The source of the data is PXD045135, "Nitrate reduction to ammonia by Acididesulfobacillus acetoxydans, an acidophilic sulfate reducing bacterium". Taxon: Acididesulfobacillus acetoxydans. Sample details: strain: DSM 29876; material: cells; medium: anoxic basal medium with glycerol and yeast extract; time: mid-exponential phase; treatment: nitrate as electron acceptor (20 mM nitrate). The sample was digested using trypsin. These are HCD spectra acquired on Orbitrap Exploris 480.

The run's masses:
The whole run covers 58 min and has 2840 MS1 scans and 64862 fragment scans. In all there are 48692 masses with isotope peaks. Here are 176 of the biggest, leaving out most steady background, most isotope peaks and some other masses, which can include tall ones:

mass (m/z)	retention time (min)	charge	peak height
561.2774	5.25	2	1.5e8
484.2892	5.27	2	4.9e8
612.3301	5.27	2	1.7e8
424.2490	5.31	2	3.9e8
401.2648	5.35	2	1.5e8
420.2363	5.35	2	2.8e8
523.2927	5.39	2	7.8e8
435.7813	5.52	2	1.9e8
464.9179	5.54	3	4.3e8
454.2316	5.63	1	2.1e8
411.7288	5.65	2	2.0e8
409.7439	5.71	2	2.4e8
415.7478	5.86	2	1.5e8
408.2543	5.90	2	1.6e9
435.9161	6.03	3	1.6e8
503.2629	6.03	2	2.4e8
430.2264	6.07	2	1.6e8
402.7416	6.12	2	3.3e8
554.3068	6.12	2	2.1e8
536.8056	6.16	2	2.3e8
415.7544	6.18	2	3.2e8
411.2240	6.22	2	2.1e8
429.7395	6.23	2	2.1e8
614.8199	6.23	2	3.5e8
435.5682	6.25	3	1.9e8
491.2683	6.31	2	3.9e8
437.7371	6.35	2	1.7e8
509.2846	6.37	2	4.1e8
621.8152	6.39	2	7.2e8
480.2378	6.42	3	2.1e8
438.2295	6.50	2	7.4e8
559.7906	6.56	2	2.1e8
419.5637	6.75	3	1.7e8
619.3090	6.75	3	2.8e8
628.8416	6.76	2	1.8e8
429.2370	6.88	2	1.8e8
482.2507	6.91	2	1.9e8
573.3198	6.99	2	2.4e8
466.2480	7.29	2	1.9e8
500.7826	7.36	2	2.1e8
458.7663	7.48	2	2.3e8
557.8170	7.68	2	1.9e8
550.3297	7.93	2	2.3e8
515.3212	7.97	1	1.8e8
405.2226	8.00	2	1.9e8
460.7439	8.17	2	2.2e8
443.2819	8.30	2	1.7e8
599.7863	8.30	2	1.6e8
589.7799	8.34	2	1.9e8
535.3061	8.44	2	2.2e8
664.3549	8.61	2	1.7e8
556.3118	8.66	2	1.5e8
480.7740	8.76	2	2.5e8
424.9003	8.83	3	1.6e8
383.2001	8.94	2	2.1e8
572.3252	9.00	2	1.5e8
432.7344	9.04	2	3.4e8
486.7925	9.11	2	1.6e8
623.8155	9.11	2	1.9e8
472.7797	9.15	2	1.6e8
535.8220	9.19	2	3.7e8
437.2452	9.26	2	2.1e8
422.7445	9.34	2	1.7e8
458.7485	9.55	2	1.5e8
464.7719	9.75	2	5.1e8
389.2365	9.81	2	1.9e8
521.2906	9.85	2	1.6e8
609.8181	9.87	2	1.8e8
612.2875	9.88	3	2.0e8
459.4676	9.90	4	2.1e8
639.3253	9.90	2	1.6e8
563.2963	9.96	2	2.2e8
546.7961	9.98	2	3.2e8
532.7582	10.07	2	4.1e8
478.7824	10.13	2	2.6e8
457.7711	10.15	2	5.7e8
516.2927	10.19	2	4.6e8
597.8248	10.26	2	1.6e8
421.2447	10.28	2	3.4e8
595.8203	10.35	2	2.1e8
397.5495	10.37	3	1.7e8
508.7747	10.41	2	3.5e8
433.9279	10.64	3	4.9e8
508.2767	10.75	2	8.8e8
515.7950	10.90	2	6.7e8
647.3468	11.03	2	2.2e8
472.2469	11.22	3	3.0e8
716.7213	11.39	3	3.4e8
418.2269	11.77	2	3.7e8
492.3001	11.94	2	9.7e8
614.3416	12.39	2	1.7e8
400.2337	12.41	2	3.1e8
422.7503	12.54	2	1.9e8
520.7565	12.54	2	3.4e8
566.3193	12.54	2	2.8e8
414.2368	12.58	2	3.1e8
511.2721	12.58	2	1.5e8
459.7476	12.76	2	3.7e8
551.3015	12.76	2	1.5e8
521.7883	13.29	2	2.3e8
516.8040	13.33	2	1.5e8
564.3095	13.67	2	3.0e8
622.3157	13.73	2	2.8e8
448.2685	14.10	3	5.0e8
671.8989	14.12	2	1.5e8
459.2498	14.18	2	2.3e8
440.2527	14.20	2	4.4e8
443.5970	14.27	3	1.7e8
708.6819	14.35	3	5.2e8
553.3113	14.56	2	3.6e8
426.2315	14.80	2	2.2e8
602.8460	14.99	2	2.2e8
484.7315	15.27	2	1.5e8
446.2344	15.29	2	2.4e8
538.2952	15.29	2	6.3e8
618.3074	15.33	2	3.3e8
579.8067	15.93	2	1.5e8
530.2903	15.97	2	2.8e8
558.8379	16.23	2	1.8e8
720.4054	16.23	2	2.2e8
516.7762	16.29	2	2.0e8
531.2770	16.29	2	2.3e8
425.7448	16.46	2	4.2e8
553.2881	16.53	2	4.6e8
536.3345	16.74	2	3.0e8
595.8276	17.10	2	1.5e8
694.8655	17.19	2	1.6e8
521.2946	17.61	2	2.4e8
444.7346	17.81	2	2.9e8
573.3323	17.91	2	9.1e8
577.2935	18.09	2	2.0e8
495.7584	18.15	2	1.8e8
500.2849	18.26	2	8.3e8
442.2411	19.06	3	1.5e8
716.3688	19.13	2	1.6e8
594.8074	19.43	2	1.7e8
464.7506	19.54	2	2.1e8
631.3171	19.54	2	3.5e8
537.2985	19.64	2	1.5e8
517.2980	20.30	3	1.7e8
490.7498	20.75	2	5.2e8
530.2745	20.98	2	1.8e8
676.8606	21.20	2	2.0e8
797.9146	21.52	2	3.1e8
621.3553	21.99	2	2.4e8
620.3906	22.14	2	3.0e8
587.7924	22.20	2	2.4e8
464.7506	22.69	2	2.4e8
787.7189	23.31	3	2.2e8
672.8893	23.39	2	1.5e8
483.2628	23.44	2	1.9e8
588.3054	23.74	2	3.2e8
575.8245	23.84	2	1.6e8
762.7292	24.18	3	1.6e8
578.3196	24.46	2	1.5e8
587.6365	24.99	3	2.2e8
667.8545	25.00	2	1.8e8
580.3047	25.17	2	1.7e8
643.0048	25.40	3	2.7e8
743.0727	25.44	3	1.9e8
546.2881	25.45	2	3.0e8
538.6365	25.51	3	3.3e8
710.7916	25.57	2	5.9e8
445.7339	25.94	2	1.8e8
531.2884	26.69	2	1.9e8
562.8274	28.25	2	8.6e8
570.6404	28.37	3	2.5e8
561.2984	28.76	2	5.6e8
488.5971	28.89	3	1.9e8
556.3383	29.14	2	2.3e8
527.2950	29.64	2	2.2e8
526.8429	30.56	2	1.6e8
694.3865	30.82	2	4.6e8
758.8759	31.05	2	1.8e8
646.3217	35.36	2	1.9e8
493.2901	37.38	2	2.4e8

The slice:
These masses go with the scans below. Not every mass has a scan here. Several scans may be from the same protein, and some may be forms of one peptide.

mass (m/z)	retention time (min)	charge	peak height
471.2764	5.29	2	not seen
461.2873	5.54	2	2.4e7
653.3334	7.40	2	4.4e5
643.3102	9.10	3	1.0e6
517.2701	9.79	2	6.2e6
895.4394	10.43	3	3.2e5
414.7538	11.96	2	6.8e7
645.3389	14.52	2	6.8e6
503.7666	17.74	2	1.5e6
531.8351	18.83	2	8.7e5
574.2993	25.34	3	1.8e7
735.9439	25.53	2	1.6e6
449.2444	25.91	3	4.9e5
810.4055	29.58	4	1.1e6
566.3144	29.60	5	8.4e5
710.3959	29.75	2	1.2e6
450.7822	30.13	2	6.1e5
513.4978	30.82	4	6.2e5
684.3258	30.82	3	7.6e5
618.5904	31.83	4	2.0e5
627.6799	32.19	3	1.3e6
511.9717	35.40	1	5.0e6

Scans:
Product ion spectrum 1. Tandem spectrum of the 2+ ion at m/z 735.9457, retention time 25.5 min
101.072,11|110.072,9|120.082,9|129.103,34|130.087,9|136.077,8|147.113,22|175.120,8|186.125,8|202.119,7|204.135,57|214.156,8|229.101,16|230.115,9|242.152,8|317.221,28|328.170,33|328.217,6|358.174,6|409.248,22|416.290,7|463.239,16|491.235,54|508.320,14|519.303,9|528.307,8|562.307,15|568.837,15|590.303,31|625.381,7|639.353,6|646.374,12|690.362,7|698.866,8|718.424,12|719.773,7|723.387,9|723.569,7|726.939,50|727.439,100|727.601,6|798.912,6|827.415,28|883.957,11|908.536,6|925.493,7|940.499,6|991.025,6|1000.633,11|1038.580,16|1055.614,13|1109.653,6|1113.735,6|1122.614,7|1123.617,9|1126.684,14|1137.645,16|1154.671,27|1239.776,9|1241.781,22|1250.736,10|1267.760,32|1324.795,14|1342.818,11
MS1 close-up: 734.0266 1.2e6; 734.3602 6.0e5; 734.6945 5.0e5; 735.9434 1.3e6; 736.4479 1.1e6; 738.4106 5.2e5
ID: QTGALIRPAFVLGK
Estimated confidence: 99%
Assignments: 101.072 (a1+), 120.082 (immonium F), 129.103 (y1-H2O+), 130.087 (y1-NH3+), 147.113 (y1+), 186.125 (y2-H2O+), 202.119 (a2+), 204.135 (y2+), 230.115 (b2+), 242.152 (internal-GAL), 317.221 (y3+), 358.174 (b4+), 416.290 (y4+), 519.303 (b10-H2O++), 528.307 (b10++), 568.837 (b11-H2O++), 625.381 (b12-H2O++), 726.939 (p-H2O++), 727.439 (p-NH3++), 908.536 (b9+), 1000.633 (y9+), 1038.580 (b10-NH3+), 1055.614 (b10+), 1113.735 (y10+), 1126.684 (a11+), 1137.645 (b11-NH3+), 1154.671 (b11+), 1241.781 (y12+), 1250.736 (b12-NH3+), 1267.760 (b12+), 1324.795 (b13+), 1342.818 (y13+)

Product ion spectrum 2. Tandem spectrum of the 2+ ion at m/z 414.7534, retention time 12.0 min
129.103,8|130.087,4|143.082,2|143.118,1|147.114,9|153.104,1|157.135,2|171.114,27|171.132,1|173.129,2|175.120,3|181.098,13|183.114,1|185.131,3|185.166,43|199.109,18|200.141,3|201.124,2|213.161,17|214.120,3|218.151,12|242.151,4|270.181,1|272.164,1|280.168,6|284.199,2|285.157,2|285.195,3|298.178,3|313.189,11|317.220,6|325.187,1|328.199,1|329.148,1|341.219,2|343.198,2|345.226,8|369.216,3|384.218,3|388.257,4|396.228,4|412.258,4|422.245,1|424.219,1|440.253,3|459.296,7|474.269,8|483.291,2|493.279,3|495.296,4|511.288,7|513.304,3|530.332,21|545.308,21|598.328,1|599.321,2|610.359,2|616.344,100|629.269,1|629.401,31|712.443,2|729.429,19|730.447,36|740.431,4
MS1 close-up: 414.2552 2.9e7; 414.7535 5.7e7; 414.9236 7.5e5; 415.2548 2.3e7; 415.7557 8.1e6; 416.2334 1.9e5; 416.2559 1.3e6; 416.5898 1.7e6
ID: VLAAEGIR
Estimated confidence: 99%
Assignments: 143.082 (internal-AA), 143.118 (internal-GI-CO), 157.135 (internal-LA-CO), 171.114 (internal-GI), 175.120 (y1+), 185.131 (internal-LA), 185.166 (a2+), 213.161 (b2+), 284.199 (b3+), 328.199 (y3-NH3+), 329.148 (internal-AAEG), 345.226 (y3+), 474.269 (y4+), 545.308 (y5+), 598.328 (y6-H2O+), 599.321 (y6-NH3+), 616.344 (y6+), 729.429 (y7+)

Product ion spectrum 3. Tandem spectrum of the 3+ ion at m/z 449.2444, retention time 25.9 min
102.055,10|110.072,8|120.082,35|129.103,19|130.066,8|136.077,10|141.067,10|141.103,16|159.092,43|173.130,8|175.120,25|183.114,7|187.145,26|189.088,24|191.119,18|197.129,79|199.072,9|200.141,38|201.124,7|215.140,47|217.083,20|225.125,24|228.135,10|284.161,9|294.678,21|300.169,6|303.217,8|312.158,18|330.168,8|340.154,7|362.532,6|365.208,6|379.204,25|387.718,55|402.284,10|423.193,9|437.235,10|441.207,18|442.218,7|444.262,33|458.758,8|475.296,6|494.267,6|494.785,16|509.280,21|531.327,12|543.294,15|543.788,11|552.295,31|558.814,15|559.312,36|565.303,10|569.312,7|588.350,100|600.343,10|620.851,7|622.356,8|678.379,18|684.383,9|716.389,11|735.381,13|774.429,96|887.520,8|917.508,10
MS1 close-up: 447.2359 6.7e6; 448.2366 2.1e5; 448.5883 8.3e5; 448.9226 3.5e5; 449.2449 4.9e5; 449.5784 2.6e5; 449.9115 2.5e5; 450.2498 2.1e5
ID: ELDTLWGEVKR
Estimated confidence: 99%
Assignments: 102.055 (a1+), 159.092 (immonium W), 175.120 (y1+), 189.088 (internal-DT-CO), 199.072 (internal-DT-H2O), 215.140 (a2+), 217.083 (internal-DT), 225.125 (b2-H2O+), 294.678 (y5++), 300.169 (internal-LW), 303.217 (y2+), 330.168 (a3+), 340.154 (b3-H2O+), 379.204 (y6-NH3++), 387.718 (y6++), 402.284 (y3+), 444.262 (y7++), 494.785 (y8++), 531.327 (y4+), 543.294 (y9-H2O++), 543.788 (y9-NH3++), 552.295 (y9++), 588.350 (y5+), 774.429 (y6+), 887.520 (y7+)

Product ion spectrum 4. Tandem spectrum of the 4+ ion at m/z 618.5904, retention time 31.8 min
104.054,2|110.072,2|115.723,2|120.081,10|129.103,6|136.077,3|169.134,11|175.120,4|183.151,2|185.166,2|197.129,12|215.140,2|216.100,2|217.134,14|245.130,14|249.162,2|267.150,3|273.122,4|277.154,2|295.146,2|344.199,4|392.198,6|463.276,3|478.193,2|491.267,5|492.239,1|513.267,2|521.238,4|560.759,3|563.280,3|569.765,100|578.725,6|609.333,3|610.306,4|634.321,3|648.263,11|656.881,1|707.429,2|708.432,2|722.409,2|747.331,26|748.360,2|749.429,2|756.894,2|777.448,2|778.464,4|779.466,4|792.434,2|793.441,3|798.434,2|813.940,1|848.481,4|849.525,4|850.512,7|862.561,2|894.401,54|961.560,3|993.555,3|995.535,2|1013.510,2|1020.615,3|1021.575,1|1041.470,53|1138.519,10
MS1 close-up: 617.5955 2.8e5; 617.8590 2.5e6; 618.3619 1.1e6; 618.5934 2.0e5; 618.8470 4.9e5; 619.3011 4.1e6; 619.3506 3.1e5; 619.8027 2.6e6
ID: LTHIVQGPISAEVIALDHEGMLK
Estimated confidence: 60%
Not ruled out: anything else (40%)
Assignments: 104.054 (immonium M), 110.072 (immonium H), 129.103 (y1-H2O+), 197.129 (b2-H2O+), 215.140 (b2+), 749.429 (b7+), 756.894 (y14++), 995.535 (y19-NH3++), 1013.510 (y9+)

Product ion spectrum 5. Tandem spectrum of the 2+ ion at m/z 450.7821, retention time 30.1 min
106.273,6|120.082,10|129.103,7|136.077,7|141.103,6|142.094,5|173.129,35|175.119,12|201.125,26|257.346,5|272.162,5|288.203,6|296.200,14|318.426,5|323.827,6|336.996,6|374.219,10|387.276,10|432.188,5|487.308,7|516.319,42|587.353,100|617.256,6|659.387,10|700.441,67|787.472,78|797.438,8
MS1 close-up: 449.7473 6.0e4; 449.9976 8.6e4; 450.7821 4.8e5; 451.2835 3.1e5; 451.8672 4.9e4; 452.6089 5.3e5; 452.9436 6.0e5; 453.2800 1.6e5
ID: LSLAEVLR
Estimated confidence: 99%
Assignments: 173.129 (a2+), 175.119 (y1+), 201.125 (b2+), 272.162 (internal-SLA), 288.203 (y2+), 296.200 (b3-H2O+), 387.276 (y3+), 516.319 (y4+), 587.353 (y5+), 700.441 (y6+), 787.472 (y7+)

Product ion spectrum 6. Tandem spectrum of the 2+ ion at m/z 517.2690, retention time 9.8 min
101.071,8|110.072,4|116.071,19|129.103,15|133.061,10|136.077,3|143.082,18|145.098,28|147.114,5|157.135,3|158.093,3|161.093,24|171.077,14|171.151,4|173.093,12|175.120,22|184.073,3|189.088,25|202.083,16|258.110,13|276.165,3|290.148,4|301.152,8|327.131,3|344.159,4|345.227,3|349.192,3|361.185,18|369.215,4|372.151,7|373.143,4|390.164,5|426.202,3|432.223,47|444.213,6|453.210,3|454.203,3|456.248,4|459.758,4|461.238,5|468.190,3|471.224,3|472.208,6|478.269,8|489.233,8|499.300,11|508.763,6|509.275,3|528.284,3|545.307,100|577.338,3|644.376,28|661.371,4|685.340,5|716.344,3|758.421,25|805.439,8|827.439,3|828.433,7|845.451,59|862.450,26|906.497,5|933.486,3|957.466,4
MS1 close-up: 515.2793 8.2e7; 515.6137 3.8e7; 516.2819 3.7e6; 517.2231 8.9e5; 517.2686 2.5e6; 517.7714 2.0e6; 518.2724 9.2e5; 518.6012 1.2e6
ID: STSNVLAGER
Estimated confidence: 99%
Assignments: 158.093 (y1-NH3+), 161.093 (a2+), 171.077 (b2-H2O+), 175.120 (y1+), 184.073 (internal-SN-H2O), 189.088 (b2+), 202.083 (internal-SN), 258.110 (b3-H2O+), 301.152 (internal-SNV), 344.159 (y3-NH3+), 361.185 (y3+), 372.151 (b4-H2O+), 390.164 (b4+), 432.223 (y4+), 461.238 (a5+), 471.224 (b5-H2O+), 472.208 (b5-NH3+), 489.233 (b5+), 528.284 (y5-NH3+), 545.307 (y5+), 644.376 (y6+), 758.421 (y7+), 827.439 (y8-H2O+), 828.433 (y8-NH3+), 845.451 (y8+)
Probably co-isolated: TAGGSAQLMAK [z=2] - 147.114 (y1+), 173.093 (b2+), 349.192 (y3+), 661.371 (y6+), 862.450 (y9+), 933.486 (y10+)

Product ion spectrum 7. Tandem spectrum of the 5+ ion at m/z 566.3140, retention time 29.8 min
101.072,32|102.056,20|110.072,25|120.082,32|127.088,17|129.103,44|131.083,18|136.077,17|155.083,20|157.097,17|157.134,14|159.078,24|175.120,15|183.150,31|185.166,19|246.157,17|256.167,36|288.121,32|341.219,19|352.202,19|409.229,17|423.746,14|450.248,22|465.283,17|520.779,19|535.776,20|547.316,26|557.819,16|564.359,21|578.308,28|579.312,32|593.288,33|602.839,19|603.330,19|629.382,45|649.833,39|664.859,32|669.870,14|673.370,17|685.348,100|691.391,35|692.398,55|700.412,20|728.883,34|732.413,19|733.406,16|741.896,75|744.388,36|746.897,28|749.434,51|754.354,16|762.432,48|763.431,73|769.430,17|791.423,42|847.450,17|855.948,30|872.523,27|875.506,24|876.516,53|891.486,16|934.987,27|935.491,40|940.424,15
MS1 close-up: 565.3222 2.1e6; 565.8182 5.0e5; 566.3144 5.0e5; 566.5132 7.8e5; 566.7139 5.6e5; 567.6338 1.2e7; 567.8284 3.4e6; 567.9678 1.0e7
ID: LTHIVQGPISAEVIALDHEGMLKEAR
Estimated confidence: 99%
Assignments: 101.072 (immonium Q), 102.056 (immonium E), 110.072 (immonium H), 175.120 (y1+), 246.157 (y2+), 288.121 (internal-SAE), 341.219 (internal-IVQ), 352.202 (b3+), 423.746 (b8++), 465.283 (b4+), 535.776 (y9++), 564.359 (b5+), 593.288 (y10++), 649.833 (y11++), 664.859 (b13-NH3++), 673.370 (b13++), 685.348 (y12++), 692.398 (b6+), 732.413 (b7-NH3+), 741.896 (y13++), 749.434 (b7+), 791.423 (y14++), 855.948 (y15++), 934.987 (y17++), 935.491 (y17++ isotope)

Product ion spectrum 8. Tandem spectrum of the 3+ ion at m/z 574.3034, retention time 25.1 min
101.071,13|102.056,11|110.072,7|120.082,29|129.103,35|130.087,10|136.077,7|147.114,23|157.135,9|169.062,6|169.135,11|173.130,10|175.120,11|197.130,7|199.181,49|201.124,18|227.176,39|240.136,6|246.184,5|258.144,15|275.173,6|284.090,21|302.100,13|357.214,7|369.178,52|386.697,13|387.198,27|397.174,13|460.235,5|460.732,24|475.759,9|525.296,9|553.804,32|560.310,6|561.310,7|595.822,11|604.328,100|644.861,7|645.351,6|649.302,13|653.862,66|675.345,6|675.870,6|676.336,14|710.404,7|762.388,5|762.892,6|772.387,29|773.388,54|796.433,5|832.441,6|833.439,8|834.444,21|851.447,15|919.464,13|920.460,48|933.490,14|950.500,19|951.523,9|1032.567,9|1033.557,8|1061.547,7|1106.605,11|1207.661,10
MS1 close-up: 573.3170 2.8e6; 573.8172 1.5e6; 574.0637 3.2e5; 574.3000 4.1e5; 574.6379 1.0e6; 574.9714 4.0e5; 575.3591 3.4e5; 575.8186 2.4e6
ID: EGDIVTGVVQRYEQK
Estimated confidence: 99%
Assignments: 101.071 (immonium Q), 102.056 (a1+), 129.103 (y1-H2O+), 130.087 (y1-NH3+), 136.077 (immonium Y), 147.114 (y1+), 169.062 (b2-H2O+), 173.130 (internal-VT-CO), 201.124 (internal-VT), 258.144 (y2-NH3+), 275.173 (y2+), 284.090 (b3-H2O+), 302.100 (b3+), 357.214 (internal-VTGV), 397.174 (b4-H2O+), 475.759 (y7++), 525.296 (y8++), 553.804 (y9++), 604.328 (y10++), 644.861 (y11-H2O++), 645.351 (y11-NH3++), 653.862 (y11++), 710.404 (y12++), 796.433 (y14++), 851.447 (y6+), 933.490 (y7-NH3+), 1106.605 (y9+)

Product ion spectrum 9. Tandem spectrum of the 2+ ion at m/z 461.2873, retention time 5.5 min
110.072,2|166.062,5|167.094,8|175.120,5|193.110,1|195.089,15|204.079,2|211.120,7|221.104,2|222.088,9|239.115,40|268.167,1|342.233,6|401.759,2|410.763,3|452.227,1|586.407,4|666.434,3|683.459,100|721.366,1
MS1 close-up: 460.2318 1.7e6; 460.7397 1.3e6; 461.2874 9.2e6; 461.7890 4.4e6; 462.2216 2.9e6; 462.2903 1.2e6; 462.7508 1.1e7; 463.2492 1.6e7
ID: THPGLIKR
Estimated confidence: 99%
Assignments: 110.072 (immonium H), 175.120 (y1+), 211.120 (a2+), 221.104 (b2-H2O+), 239.115 (b2+), 268.167 (internal-PGL), 342.233 (y6++), 410.763 (y7++), 586.407 (y5+), 666.434 (y6-NH3+), 683.459 (y6+)

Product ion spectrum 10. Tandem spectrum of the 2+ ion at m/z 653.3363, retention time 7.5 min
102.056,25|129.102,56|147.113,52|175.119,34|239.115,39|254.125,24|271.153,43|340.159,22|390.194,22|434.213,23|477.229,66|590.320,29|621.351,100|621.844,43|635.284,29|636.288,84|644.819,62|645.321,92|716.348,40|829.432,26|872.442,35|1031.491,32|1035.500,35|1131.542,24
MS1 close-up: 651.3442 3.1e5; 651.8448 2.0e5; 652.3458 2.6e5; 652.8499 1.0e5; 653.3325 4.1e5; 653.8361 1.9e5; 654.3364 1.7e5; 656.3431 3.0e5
ID: NRYPGQISGGEK
Estimated confidence: 99%
Assignments: 102.056 (immonium E), 129.102 (y1-H2O+), 147.113 (y1+), 254.125 (b2-NH3+), 271.153 (b2+), 390.194 (y4+), 434.213 (b3+), 477.229 (y5+), 590.320 (y6+), 644.819 (p-NH3++), 645.321 (p-NH3++ isotope), 716.348 (b6+), 829.432 (b7+), 872.442 (y9+), 1035.500 (y10+)

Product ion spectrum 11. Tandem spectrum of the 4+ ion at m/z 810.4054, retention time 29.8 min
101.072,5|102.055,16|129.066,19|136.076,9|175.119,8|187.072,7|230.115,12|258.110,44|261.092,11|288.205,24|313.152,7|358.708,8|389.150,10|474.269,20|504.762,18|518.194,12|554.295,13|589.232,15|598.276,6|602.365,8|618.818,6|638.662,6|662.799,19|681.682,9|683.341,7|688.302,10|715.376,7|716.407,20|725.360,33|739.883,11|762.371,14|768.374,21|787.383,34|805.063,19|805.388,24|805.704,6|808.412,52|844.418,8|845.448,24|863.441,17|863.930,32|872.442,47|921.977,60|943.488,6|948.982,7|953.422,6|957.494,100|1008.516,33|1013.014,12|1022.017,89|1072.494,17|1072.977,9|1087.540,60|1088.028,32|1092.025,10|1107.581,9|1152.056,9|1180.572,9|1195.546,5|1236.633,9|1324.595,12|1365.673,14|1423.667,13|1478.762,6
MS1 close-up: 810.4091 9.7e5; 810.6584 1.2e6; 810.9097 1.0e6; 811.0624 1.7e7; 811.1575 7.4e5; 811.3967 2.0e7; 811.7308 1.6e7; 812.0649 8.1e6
ID: TQISLEDAHKVDPNYQLDDIVENEVTPR
Estimated confidence: 90%
Assignments: 101.072 (immonium Q), 102.055 (immonium E), 136.076 (immonium Y), 175.119 (y1+), 230.115 (b2+), 715.376 (y6+), 787.383 (b7+), 844.418 (y7+), 943.488 (y8+), 1092.025 (b19++)
Probably co-isolated: AGEMEAVQHLEEVYENKGEIR [z=3] - 129.066 (b2+), 258.110 (b3+), 288.205 (y2+), 389.150 (b4+), 474.269 (y4+), 518.194 (b5+), 589.232 (b6+), 602.365 (y5+), 688.302 (b7+), 716.407 (y6+), 845.448 (y7+), 953.422 (b9+), 1008.516 (y8+), 1107.581 (y9+), 1195.546 (b11+), 1236.633 (y10+), 1324.595 (b12+), 1365.673 (y11+), 1423.667 (b13+), 1478.762 (y12+)

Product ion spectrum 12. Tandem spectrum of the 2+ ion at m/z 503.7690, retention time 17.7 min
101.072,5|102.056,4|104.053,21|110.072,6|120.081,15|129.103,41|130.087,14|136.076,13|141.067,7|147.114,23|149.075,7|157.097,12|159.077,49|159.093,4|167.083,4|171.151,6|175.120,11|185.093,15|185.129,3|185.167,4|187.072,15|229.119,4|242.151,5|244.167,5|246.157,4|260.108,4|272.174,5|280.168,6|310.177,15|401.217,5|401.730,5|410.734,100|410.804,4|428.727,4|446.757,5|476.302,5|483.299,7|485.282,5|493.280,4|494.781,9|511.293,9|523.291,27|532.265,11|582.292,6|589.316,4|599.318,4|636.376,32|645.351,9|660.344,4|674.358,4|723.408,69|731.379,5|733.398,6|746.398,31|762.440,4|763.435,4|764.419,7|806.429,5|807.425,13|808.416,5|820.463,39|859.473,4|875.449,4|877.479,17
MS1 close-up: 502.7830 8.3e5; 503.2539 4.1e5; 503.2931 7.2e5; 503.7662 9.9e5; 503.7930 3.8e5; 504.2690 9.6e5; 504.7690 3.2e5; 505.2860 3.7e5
ID: DAPSLGGVYK
Estimated confidence: 99%
Assignments: 129.103 (y1-H2O+), 130.087 (y1-NH3+), 136.076 (immonium Y), 147.114 (y1+), 157.097 (internal-GV), 159.077 (a2+), 167.083 (internal-PS-H2O), 185.093 (internal-PS), 187.072 (b2+), 310.177 (y2+), 401.730 (y8-H2O++), 410.734 (y8++), 511.293 (internal-PSLGGV), 523.291 (y5+), 636.376 (y6+), 723.408 (y7+), 820.463 (y8+)

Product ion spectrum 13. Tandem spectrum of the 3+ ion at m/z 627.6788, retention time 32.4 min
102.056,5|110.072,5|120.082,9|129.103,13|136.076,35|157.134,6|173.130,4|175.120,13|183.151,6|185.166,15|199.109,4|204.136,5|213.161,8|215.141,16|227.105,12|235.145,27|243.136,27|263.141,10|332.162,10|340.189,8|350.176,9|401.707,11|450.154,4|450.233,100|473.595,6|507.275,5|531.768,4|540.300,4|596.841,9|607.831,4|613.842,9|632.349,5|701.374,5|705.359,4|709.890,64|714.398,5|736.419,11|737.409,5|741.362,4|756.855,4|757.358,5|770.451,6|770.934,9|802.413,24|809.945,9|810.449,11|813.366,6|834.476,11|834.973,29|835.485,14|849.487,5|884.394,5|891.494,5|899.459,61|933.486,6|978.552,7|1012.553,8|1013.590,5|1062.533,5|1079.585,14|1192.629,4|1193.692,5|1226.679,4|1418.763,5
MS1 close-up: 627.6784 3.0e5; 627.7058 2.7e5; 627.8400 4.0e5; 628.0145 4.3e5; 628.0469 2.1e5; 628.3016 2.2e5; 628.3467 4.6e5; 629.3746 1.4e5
ID: VYSLPELTEIQKYAAR
Estimated confidence: 99%
Assignments: 102.056 (immonium E), 136.076 (immonium Y), 175.120 (y1+), 235.145 (a2+), 263.141 (b2+), 332.162 (b3-H2O+), 340.189 (internal-LPE), 350.176 (b3+), 540.300 (y9++), 596.841 (y10++), 701.374 (b12++), 709.890 (y12++), 736.419 (y6+), 809.945 (y14++), 810.449 (y14++ isotope), 849.487 (y7+), 891.494 (y15++), 978.552 (y8+), 1079.585 (y9+), 1418.763 (y12+)

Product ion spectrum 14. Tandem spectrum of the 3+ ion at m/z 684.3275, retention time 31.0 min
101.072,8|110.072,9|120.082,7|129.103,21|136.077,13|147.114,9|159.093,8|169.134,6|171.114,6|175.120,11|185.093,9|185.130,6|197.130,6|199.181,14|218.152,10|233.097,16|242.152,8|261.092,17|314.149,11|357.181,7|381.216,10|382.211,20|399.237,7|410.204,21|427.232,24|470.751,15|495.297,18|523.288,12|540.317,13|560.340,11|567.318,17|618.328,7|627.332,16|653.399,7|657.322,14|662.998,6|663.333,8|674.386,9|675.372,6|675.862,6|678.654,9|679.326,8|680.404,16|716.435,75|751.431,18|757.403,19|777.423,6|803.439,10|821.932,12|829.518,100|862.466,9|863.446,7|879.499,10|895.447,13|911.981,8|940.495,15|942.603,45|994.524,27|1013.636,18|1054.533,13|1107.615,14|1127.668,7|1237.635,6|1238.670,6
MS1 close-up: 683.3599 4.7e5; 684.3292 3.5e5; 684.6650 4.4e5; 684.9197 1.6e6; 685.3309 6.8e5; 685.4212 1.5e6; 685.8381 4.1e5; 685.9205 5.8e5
ID: M(ox)NM(ox)EFIEAIHELEKER
Estimated confidence: 99%
Assignments: 110.072 (immonium H), 120.082 (immonium F), 175.120 (y1+), 470.751 (y7++), 618.328 (y10-H2O++), 627.332 (y10++), 662.998 (p-CH4SO+++), 663.333 (p-CH4SO+++ isotope), 674.386 (y5+), 678.654 (p-NH3+++), 757.403 (y12++), 803.439 (y6+), 821.932 (y13++), 863.446 (y14-CH4SO++), 895.447 (y14++), 940.495 (y7+)
Probably co-isolated: LGANAILGVSLAAAK [z=2] - 147.114 (y1+), 171.114 (b2+), 218.152 (y2+), 242.152 (b3+), 427.232 (b5+), 540.317 (b6+), 560.340 (y6+), 653.399 (b7+), 716.435 (y8+), 829.518 (y9+), 942.603 (y10+), 1013.636 (y11+)

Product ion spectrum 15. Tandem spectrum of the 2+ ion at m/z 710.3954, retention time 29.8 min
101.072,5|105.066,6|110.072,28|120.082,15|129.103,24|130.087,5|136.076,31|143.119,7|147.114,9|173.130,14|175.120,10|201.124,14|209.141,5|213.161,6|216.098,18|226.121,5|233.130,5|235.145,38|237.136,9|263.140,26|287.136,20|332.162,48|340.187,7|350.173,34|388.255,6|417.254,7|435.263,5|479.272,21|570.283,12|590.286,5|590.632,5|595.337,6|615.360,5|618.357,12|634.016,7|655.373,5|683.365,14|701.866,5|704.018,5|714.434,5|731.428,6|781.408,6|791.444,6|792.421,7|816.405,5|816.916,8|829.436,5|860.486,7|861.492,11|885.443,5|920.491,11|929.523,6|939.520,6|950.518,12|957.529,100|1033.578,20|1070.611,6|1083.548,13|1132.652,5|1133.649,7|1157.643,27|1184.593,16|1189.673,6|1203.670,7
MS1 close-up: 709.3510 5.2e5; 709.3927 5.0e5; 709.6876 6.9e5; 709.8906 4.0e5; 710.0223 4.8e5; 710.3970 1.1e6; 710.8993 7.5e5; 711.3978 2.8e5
Compared with scan 13, this peptide measures about 461.24 Da lighter. Shared peaks include that scan's b2+ and b3+. Shifted by that mass, divided by the ion's charge: scan 13's y7+ to 388.255 (y3+ here), y9+ to 618.357 (y5+ here), y12+ to 957.529 (y8+ here), y12++ to 479.272 (y8++ here).
ID: VYSLPELTEIQK
Estimated confidence: 99%
Assignments: 101.072 (immonium Q), 129.103 (y1-H2O+), 130.087 (y1-NH3+), 136.076 (immonium Y), 147.114 (y1+), 173.130 (internal-SL-CO), 201.124 (internal-SL), 235.145 (a2+), 263.140 (b2+), 332.162 (b3-H2O+), 340.187 (internal-LPE), 350.173 (b3+), 388.255 (y3+), 479.272 (y8++), 570.283 (internal-PELTE), 618.357 (y5+), 683.365 (internal-PELTEI), 701.866 (p-NH3++), 731.428 (y6+), 860.486 (y7+), 939.520 (y8-H2O+), 957.529 (y8+), 1070.611 (y9+), 1157.643 (y10+)

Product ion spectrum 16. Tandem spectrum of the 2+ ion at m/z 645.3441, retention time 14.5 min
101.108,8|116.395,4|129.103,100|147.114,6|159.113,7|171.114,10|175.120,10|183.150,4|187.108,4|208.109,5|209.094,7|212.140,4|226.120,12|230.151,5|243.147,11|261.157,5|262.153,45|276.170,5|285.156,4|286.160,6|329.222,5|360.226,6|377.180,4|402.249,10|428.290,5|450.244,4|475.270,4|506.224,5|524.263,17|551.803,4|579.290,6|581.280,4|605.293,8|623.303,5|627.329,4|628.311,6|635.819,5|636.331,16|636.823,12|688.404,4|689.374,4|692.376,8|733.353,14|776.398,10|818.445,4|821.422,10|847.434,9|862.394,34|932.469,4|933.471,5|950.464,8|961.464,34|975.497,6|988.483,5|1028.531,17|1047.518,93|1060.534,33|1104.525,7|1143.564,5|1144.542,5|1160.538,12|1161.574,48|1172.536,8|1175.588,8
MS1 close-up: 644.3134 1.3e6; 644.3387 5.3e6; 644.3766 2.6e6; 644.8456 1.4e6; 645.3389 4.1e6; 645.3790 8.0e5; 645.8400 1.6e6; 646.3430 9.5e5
ID: KTVVEQVEDSR
Estimated confidence: 99%
Assignments: 101.108 (a1+), 175.120 (y1+), 212.140 (b2-H2O+), 230.151 (b2+), 262.153 (y2+), 329.222 (b3+), 377.180 (y3+), 428.290 (b4+), 506.224 (y4+), 605.293 (y5+), 636.331 (p-H2O++), 636.823 (p-NH3++), 733.353 (y6+), 862.394 (y7+), 961.464 (y8+), 1028.531 (b9+), 1060.534 (y9+), 1143.564 (y10-H2O+), 1161.574 (y10+)

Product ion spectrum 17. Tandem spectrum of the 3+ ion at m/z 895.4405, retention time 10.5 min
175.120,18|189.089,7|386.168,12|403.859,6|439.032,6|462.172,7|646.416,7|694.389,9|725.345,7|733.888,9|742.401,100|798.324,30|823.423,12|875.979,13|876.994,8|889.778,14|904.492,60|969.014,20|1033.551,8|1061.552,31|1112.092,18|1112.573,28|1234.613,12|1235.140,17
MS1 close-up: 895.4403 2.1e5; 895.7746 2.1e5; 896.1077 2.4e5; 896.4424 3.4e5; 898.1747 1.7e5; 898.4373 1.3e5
ID: SEGGMTGQEGPAVPPKEEKLSERDR
Estimated confidence: 90%
Assignments: 175.120 (y1+), 189.089 (a2+), 462.172 (b5+), 733.888 (y12-NH3++), 742.401 (y12++), 875.979 (y15++), 904.492 (y16++), 969.014 (y17++), 1061.552 (y19++), 1234.613 (y23++)

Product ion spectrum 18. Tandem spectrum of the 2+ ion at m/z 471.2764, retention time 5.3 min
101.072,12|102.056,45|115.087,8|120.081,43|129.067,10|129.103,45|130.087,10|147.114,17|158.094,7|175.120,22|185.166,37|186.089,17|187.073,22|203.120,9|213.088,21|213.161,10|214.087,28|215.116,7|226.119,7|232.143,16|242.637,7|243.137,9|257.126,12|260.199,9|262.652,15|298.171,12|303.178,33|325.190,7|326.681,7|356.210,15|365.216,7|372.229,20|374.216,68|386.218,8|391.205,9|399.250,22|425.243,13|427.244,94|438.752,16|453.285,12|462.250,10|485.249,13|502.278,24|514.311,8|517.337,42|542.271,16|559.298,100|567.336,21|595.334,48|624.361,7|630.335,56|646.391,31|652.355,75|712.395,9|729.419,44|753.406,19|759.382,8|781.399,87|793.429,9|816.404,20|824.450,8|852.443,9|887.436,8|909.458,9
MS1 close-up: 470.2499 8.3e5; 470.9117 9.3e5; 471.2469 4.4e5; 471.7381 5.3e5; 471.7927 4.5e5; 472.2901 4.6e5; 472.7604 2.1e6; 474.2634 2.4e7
ID: no reliable match
Part of the spectrum fits: RAQAPAGEAGQAAGR [z=3] - 175.120 (y1+), 303.178 (y3+), 374.216 (y4+), 427.244 (b4+), 559.298 (y6+), 595.334 (b6+), 630.335 (y7+), 652.355 (b7+), 781.399 (b8+), 887.436 (y10+), 909.458 (b10+)

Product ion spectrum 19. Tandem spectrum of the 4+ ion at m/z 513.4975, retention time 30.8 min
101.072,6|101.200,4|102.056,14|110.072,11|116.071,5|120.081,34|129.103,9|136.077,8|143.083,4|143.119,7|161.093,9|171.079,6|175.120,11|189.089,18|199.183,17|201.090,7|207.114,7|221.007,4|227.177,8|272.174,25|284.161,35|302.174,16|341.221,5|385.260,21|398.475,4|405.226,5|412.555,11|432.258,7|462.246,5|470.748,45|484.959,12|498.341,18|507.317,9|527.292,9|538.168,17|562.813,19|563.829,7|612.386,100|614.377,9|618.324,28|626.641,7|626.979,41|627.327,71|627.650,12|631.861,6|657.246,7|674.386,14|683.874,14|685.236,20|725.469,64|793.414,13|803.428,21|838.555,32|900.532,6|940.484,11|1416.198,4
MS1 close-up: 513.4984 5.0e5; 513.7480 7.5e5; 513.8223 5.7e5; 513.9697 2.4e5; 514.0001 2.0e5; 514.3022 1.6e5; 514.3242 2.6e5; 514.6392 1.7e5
Same neutral mass as scan 14, in a different charge state and at about the same time. Shared peaks include that scan's y1+, y5+, y6+, y7+, y7++ and y10++.
ID: M(ox)NM(ox)EFIEAIHELEKER
Estimated confidence: 99%
Assignments: 102.056 (immonium E), 110.072 (immonium H), 120.081 (immonium F), 175.120 (y1+), 432.258 (y3+), 470.748 (y7++), 527.292 (y8++), 538.168 (b4+), 562.813 (y9++), 618.324 (y10-H2O++), 627.327 (y10++), 657.246 (a5+), 674.386 (y5+), 683.874 (y11++), 685.236 (b5+), 803.428 (y6+), 940.484 (y7+)
Probably co-isolated: STLINLIPR [z=2] - 189.089 (b2+), 272.174 (y2+), 302.174 (b3+), 385.260 (y3+), 498.341 (y4+), 612.386 (y5+), 725.469 (y6+), 838.555 (y7+)

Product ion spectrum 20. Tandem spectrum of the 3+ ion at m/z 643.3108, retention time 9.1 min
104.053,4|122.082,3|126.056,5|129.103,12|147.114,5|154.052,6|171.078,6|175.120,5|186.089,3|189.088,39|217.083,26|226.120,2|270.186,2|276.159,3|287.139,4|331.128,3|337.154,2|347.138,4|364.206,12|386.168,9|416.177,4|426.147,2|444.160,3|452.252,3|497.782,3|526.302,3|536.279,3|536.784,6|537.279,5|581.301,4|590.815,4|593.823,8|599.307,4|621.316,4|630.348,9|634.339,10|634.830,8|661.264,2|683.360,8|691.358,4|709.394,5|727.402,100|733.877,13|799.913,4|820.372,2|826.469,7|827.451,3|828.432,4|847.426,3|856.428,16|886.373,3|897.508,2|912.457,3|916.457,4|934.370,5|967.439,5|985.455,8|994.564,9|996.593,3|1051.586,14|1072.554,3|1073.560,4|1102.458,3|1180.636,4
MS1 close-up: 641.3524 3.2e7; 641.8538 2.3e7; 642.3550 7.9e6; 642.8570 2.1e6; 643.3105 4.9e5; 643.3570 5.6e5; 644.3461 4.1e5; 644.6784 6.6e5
Relative to scan 17, the neutral mass is about 756.39 Da lighter. Shifted by that mass, divided by the ion's charge: that scan's y12++ to 364.206 (y6++ here), y15++ to 497.782 (y9++ here), y16++ to 526.302 (y10++ here), y17++ to 590.815 (y11++ here), y19++ to 683.360 (y13++ here).
ID: SEGGMTGQEGPAVPPKEEK
Estimated confidence: 99%
Assignments: 104.053 (immonium M), 129.103 (y1-H2O+), 147.114 (y1+), 186.089 (internal-GQ), 189.088 (a2+), 217.083 (b2+), 226.120 (internal-GPA), 276.159 (y2+), 287.139 (internal-TGQ), 331.128 (b4+), 347.138 (internal-GGMT), 364.206 (y6++), 416.177 (internal-TGQE), 444.160 (b5-H2O+), 452.252 (internal-PPKE), 497.782 (y9++), 526.302 (y10++), 581.301 (internal-PPKEE), 590.815 (y11++), 630.348 (y5+), 683.360 (y13++), 709.394 (y6-H2O+), 727.402 (y6+), 733.877 (y14++), 826.469 (y7+), 847.426 (y17-H2O++), 856.428 (y17++), 897.508 (y8+), 934.370 (b10+), 994.564 (y9+), 1051.586 (y10+), 1102.458 (b12+), 1180.636 (y11+)

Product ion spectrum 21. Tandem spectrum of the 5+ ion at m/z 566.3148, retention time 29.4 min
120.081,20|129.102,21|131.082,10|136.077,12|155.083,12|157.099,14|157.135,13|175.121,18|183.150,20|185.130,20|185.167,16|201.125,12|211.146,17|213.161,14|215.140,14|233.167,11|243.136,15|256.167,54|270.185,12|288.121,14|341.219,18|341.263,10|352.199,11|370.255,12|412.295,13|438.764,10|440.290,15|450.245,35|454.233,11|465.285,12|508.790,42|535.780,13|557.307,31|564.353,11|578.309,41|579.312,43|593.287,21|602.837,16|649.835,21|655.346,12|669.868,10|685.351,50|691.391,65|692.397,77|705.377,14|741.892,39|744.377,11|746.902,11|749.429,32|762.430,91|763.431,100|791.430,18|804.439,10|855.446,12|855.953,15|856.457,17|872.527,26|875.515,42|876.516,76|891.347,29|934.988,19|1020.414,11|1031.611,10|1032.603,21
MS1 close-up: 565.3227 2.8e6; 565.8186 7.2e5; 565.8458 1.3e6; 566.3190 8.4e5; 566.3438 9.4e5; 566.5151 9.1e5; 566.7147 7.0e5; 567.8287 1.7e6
Same precursor as scan 7 and at about the same time. The peaks in common include scan 7's y9++, y10++, y11++, y12++, y13++, y14++, y15++ and y17++.
ID: LTHIVQGPISAEVIALDHEGMLKEAR
Estimated confidence: 99%
Assignments: 175.121 (y1+), 215.140 (b2+), 288.121 (internal-SAE), 341.219 (internal-IVQ), 352.199 (b3+), 465.285 (b4+), 535.780 (y9++), 564.353 (b5+), 593.287 (y10++), 649.835 (y11++), 685.351 (y12++), 741.892 (y13++), 749.429 (b7+), 791.430 (y14++), 804.439 (y7+), 855.953 (y15++), 856.457 (y15++ isotope), 934.988 (y17++)

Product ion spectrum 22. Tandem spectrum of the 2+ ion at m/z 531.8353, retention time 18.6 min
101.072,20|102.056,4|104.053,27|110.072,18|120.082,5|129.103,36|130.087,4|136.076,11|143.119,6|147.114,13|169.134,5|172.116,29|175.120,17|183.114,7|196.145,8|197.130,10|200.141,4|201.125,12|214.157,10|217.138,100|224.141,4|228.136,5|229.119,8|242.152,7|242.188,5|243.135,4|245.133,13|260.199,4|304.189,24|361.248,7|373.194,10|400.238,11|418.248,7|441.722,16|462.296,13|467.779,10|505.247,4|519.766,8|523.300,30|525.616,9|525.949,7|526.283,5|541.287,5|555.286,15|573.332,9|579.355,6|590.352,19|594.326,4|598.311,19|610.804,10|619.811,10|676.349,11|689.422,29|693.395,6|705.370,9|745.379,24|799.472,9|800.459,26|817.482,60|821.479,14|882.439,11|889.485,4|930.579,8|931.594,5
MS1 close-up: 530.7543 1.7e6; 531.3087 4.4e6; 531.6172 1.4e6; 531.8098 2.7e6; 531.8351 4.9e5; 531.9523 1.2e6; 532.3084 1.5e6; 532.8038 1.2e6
ID: IKTFVVEVK
Estimated confidence: 90%
Assignments: 102.056 (immonium E), 120.082 (immonium F), 129.103 (y1-H2O+), 130.087 (y1-NH3+), 147.114 (y1+), 242.188 (b2+), 400.238 (b7-H2O++), 799.472 (b7-H2O+), 800.459 (b7-NH3+), 817.482 (b7+), 821.479 (y7+)

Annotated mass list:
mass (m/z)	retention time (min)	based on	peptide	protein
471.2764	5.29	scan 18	unknown	-
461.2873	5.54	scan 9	THPGLIKR	nusA
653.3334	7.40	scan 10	NRYPGQISGGEK	ABC transporter (A0A8S0X2S3)
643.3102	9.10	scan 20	SEGGMTGQEGPAVPPKEEK	nusA
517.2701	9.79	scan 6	STSNVLAGER	Nicotinate phosphoribosyltransferase (A0A8S0Y237)
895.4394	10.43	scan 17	SEGGMTGQEGPAVPPKEEKLSERDR	nusA
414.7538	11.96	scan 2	VLAAEGIR	tal
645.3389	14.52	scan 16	KTVVEQVEDSR	nusA
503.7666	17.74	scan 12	DAPSLGGVYK	Nicotinate phosphoribosyltransferase (A0A8S0Y237)
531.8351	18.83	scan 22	IKTFVVEVK	nusA
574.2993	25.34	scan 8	EGDIVTGVVQRYEQK	nusA
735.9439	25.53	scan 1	QTGALIRPAFVLGK	Tfp pilus assembly protein, ATPase PilM (A0A8S0X5E6)
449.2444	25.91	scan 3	ELDTLWGEVKR	Nicotinate phosphoribosyltransferase (A0A8S0Y237)
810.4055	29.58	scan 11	TQISLEDAHKVDPNYQLDDIVENEVTPR	nusA
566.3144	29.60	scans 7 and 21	LTHIVQGPISAEVIALDHEGMLKEAR	tal
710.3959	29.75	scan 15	VYSLPELTEIQK	Nicotinate phosphoribosyltransferase (A0A8S0Y237)
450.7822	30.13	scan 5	LSLAEVLR	ABC transporter (A0A8S0X2S3)
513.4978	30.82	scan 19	M(ox)NM(ox)EFIEAIHELEKER	nusA
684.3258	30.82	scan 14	M(ox)NM(ox)EFIEAIHELEKER	nusA
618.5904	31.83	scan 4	LTHIVQGPISAEVIALDHEGMLK (uncertain)	tal, if the peptide is right
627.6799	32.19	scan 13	VYSLPELTEIQKYAAR	Nicotinate phosphoribosyltransferase (A0A8S0Y237)
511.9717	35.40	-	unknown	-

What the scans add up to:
- Scans 2, 7 and 21: 2 peptides of Probable transaldolase (tal, A0A8S0X336). These scans cover residues 46-71 and 96-103 of its 215 residues. Scan 4 may belong here too.
- Scans 3, 6, 12, 13 and 15: 5 peptides of Nicotinate phosphoribosyltransferase (DEACI_0507, A0A8S0Y237). These scans cover residues 174-183, 315-324 and 415-441 of its 476 residues.
- Scans 5 and 10: 2 peptides of ABC transporter (DEACI_0082, A0A8S0X2S3). These scans cover residues 111-118 and 127-138 of its 222 residues.
- Scans 8, 9, 11, 14, 16, 17, 19, 20 and 22: 8 peptides of Transcription termination/antitermination protein NusA (nusA, A0A8S0X0F1). These scans cover residues 1-16, 62-100, 134-148, 178-186, 199-206 and 590-614 of its 636 residues.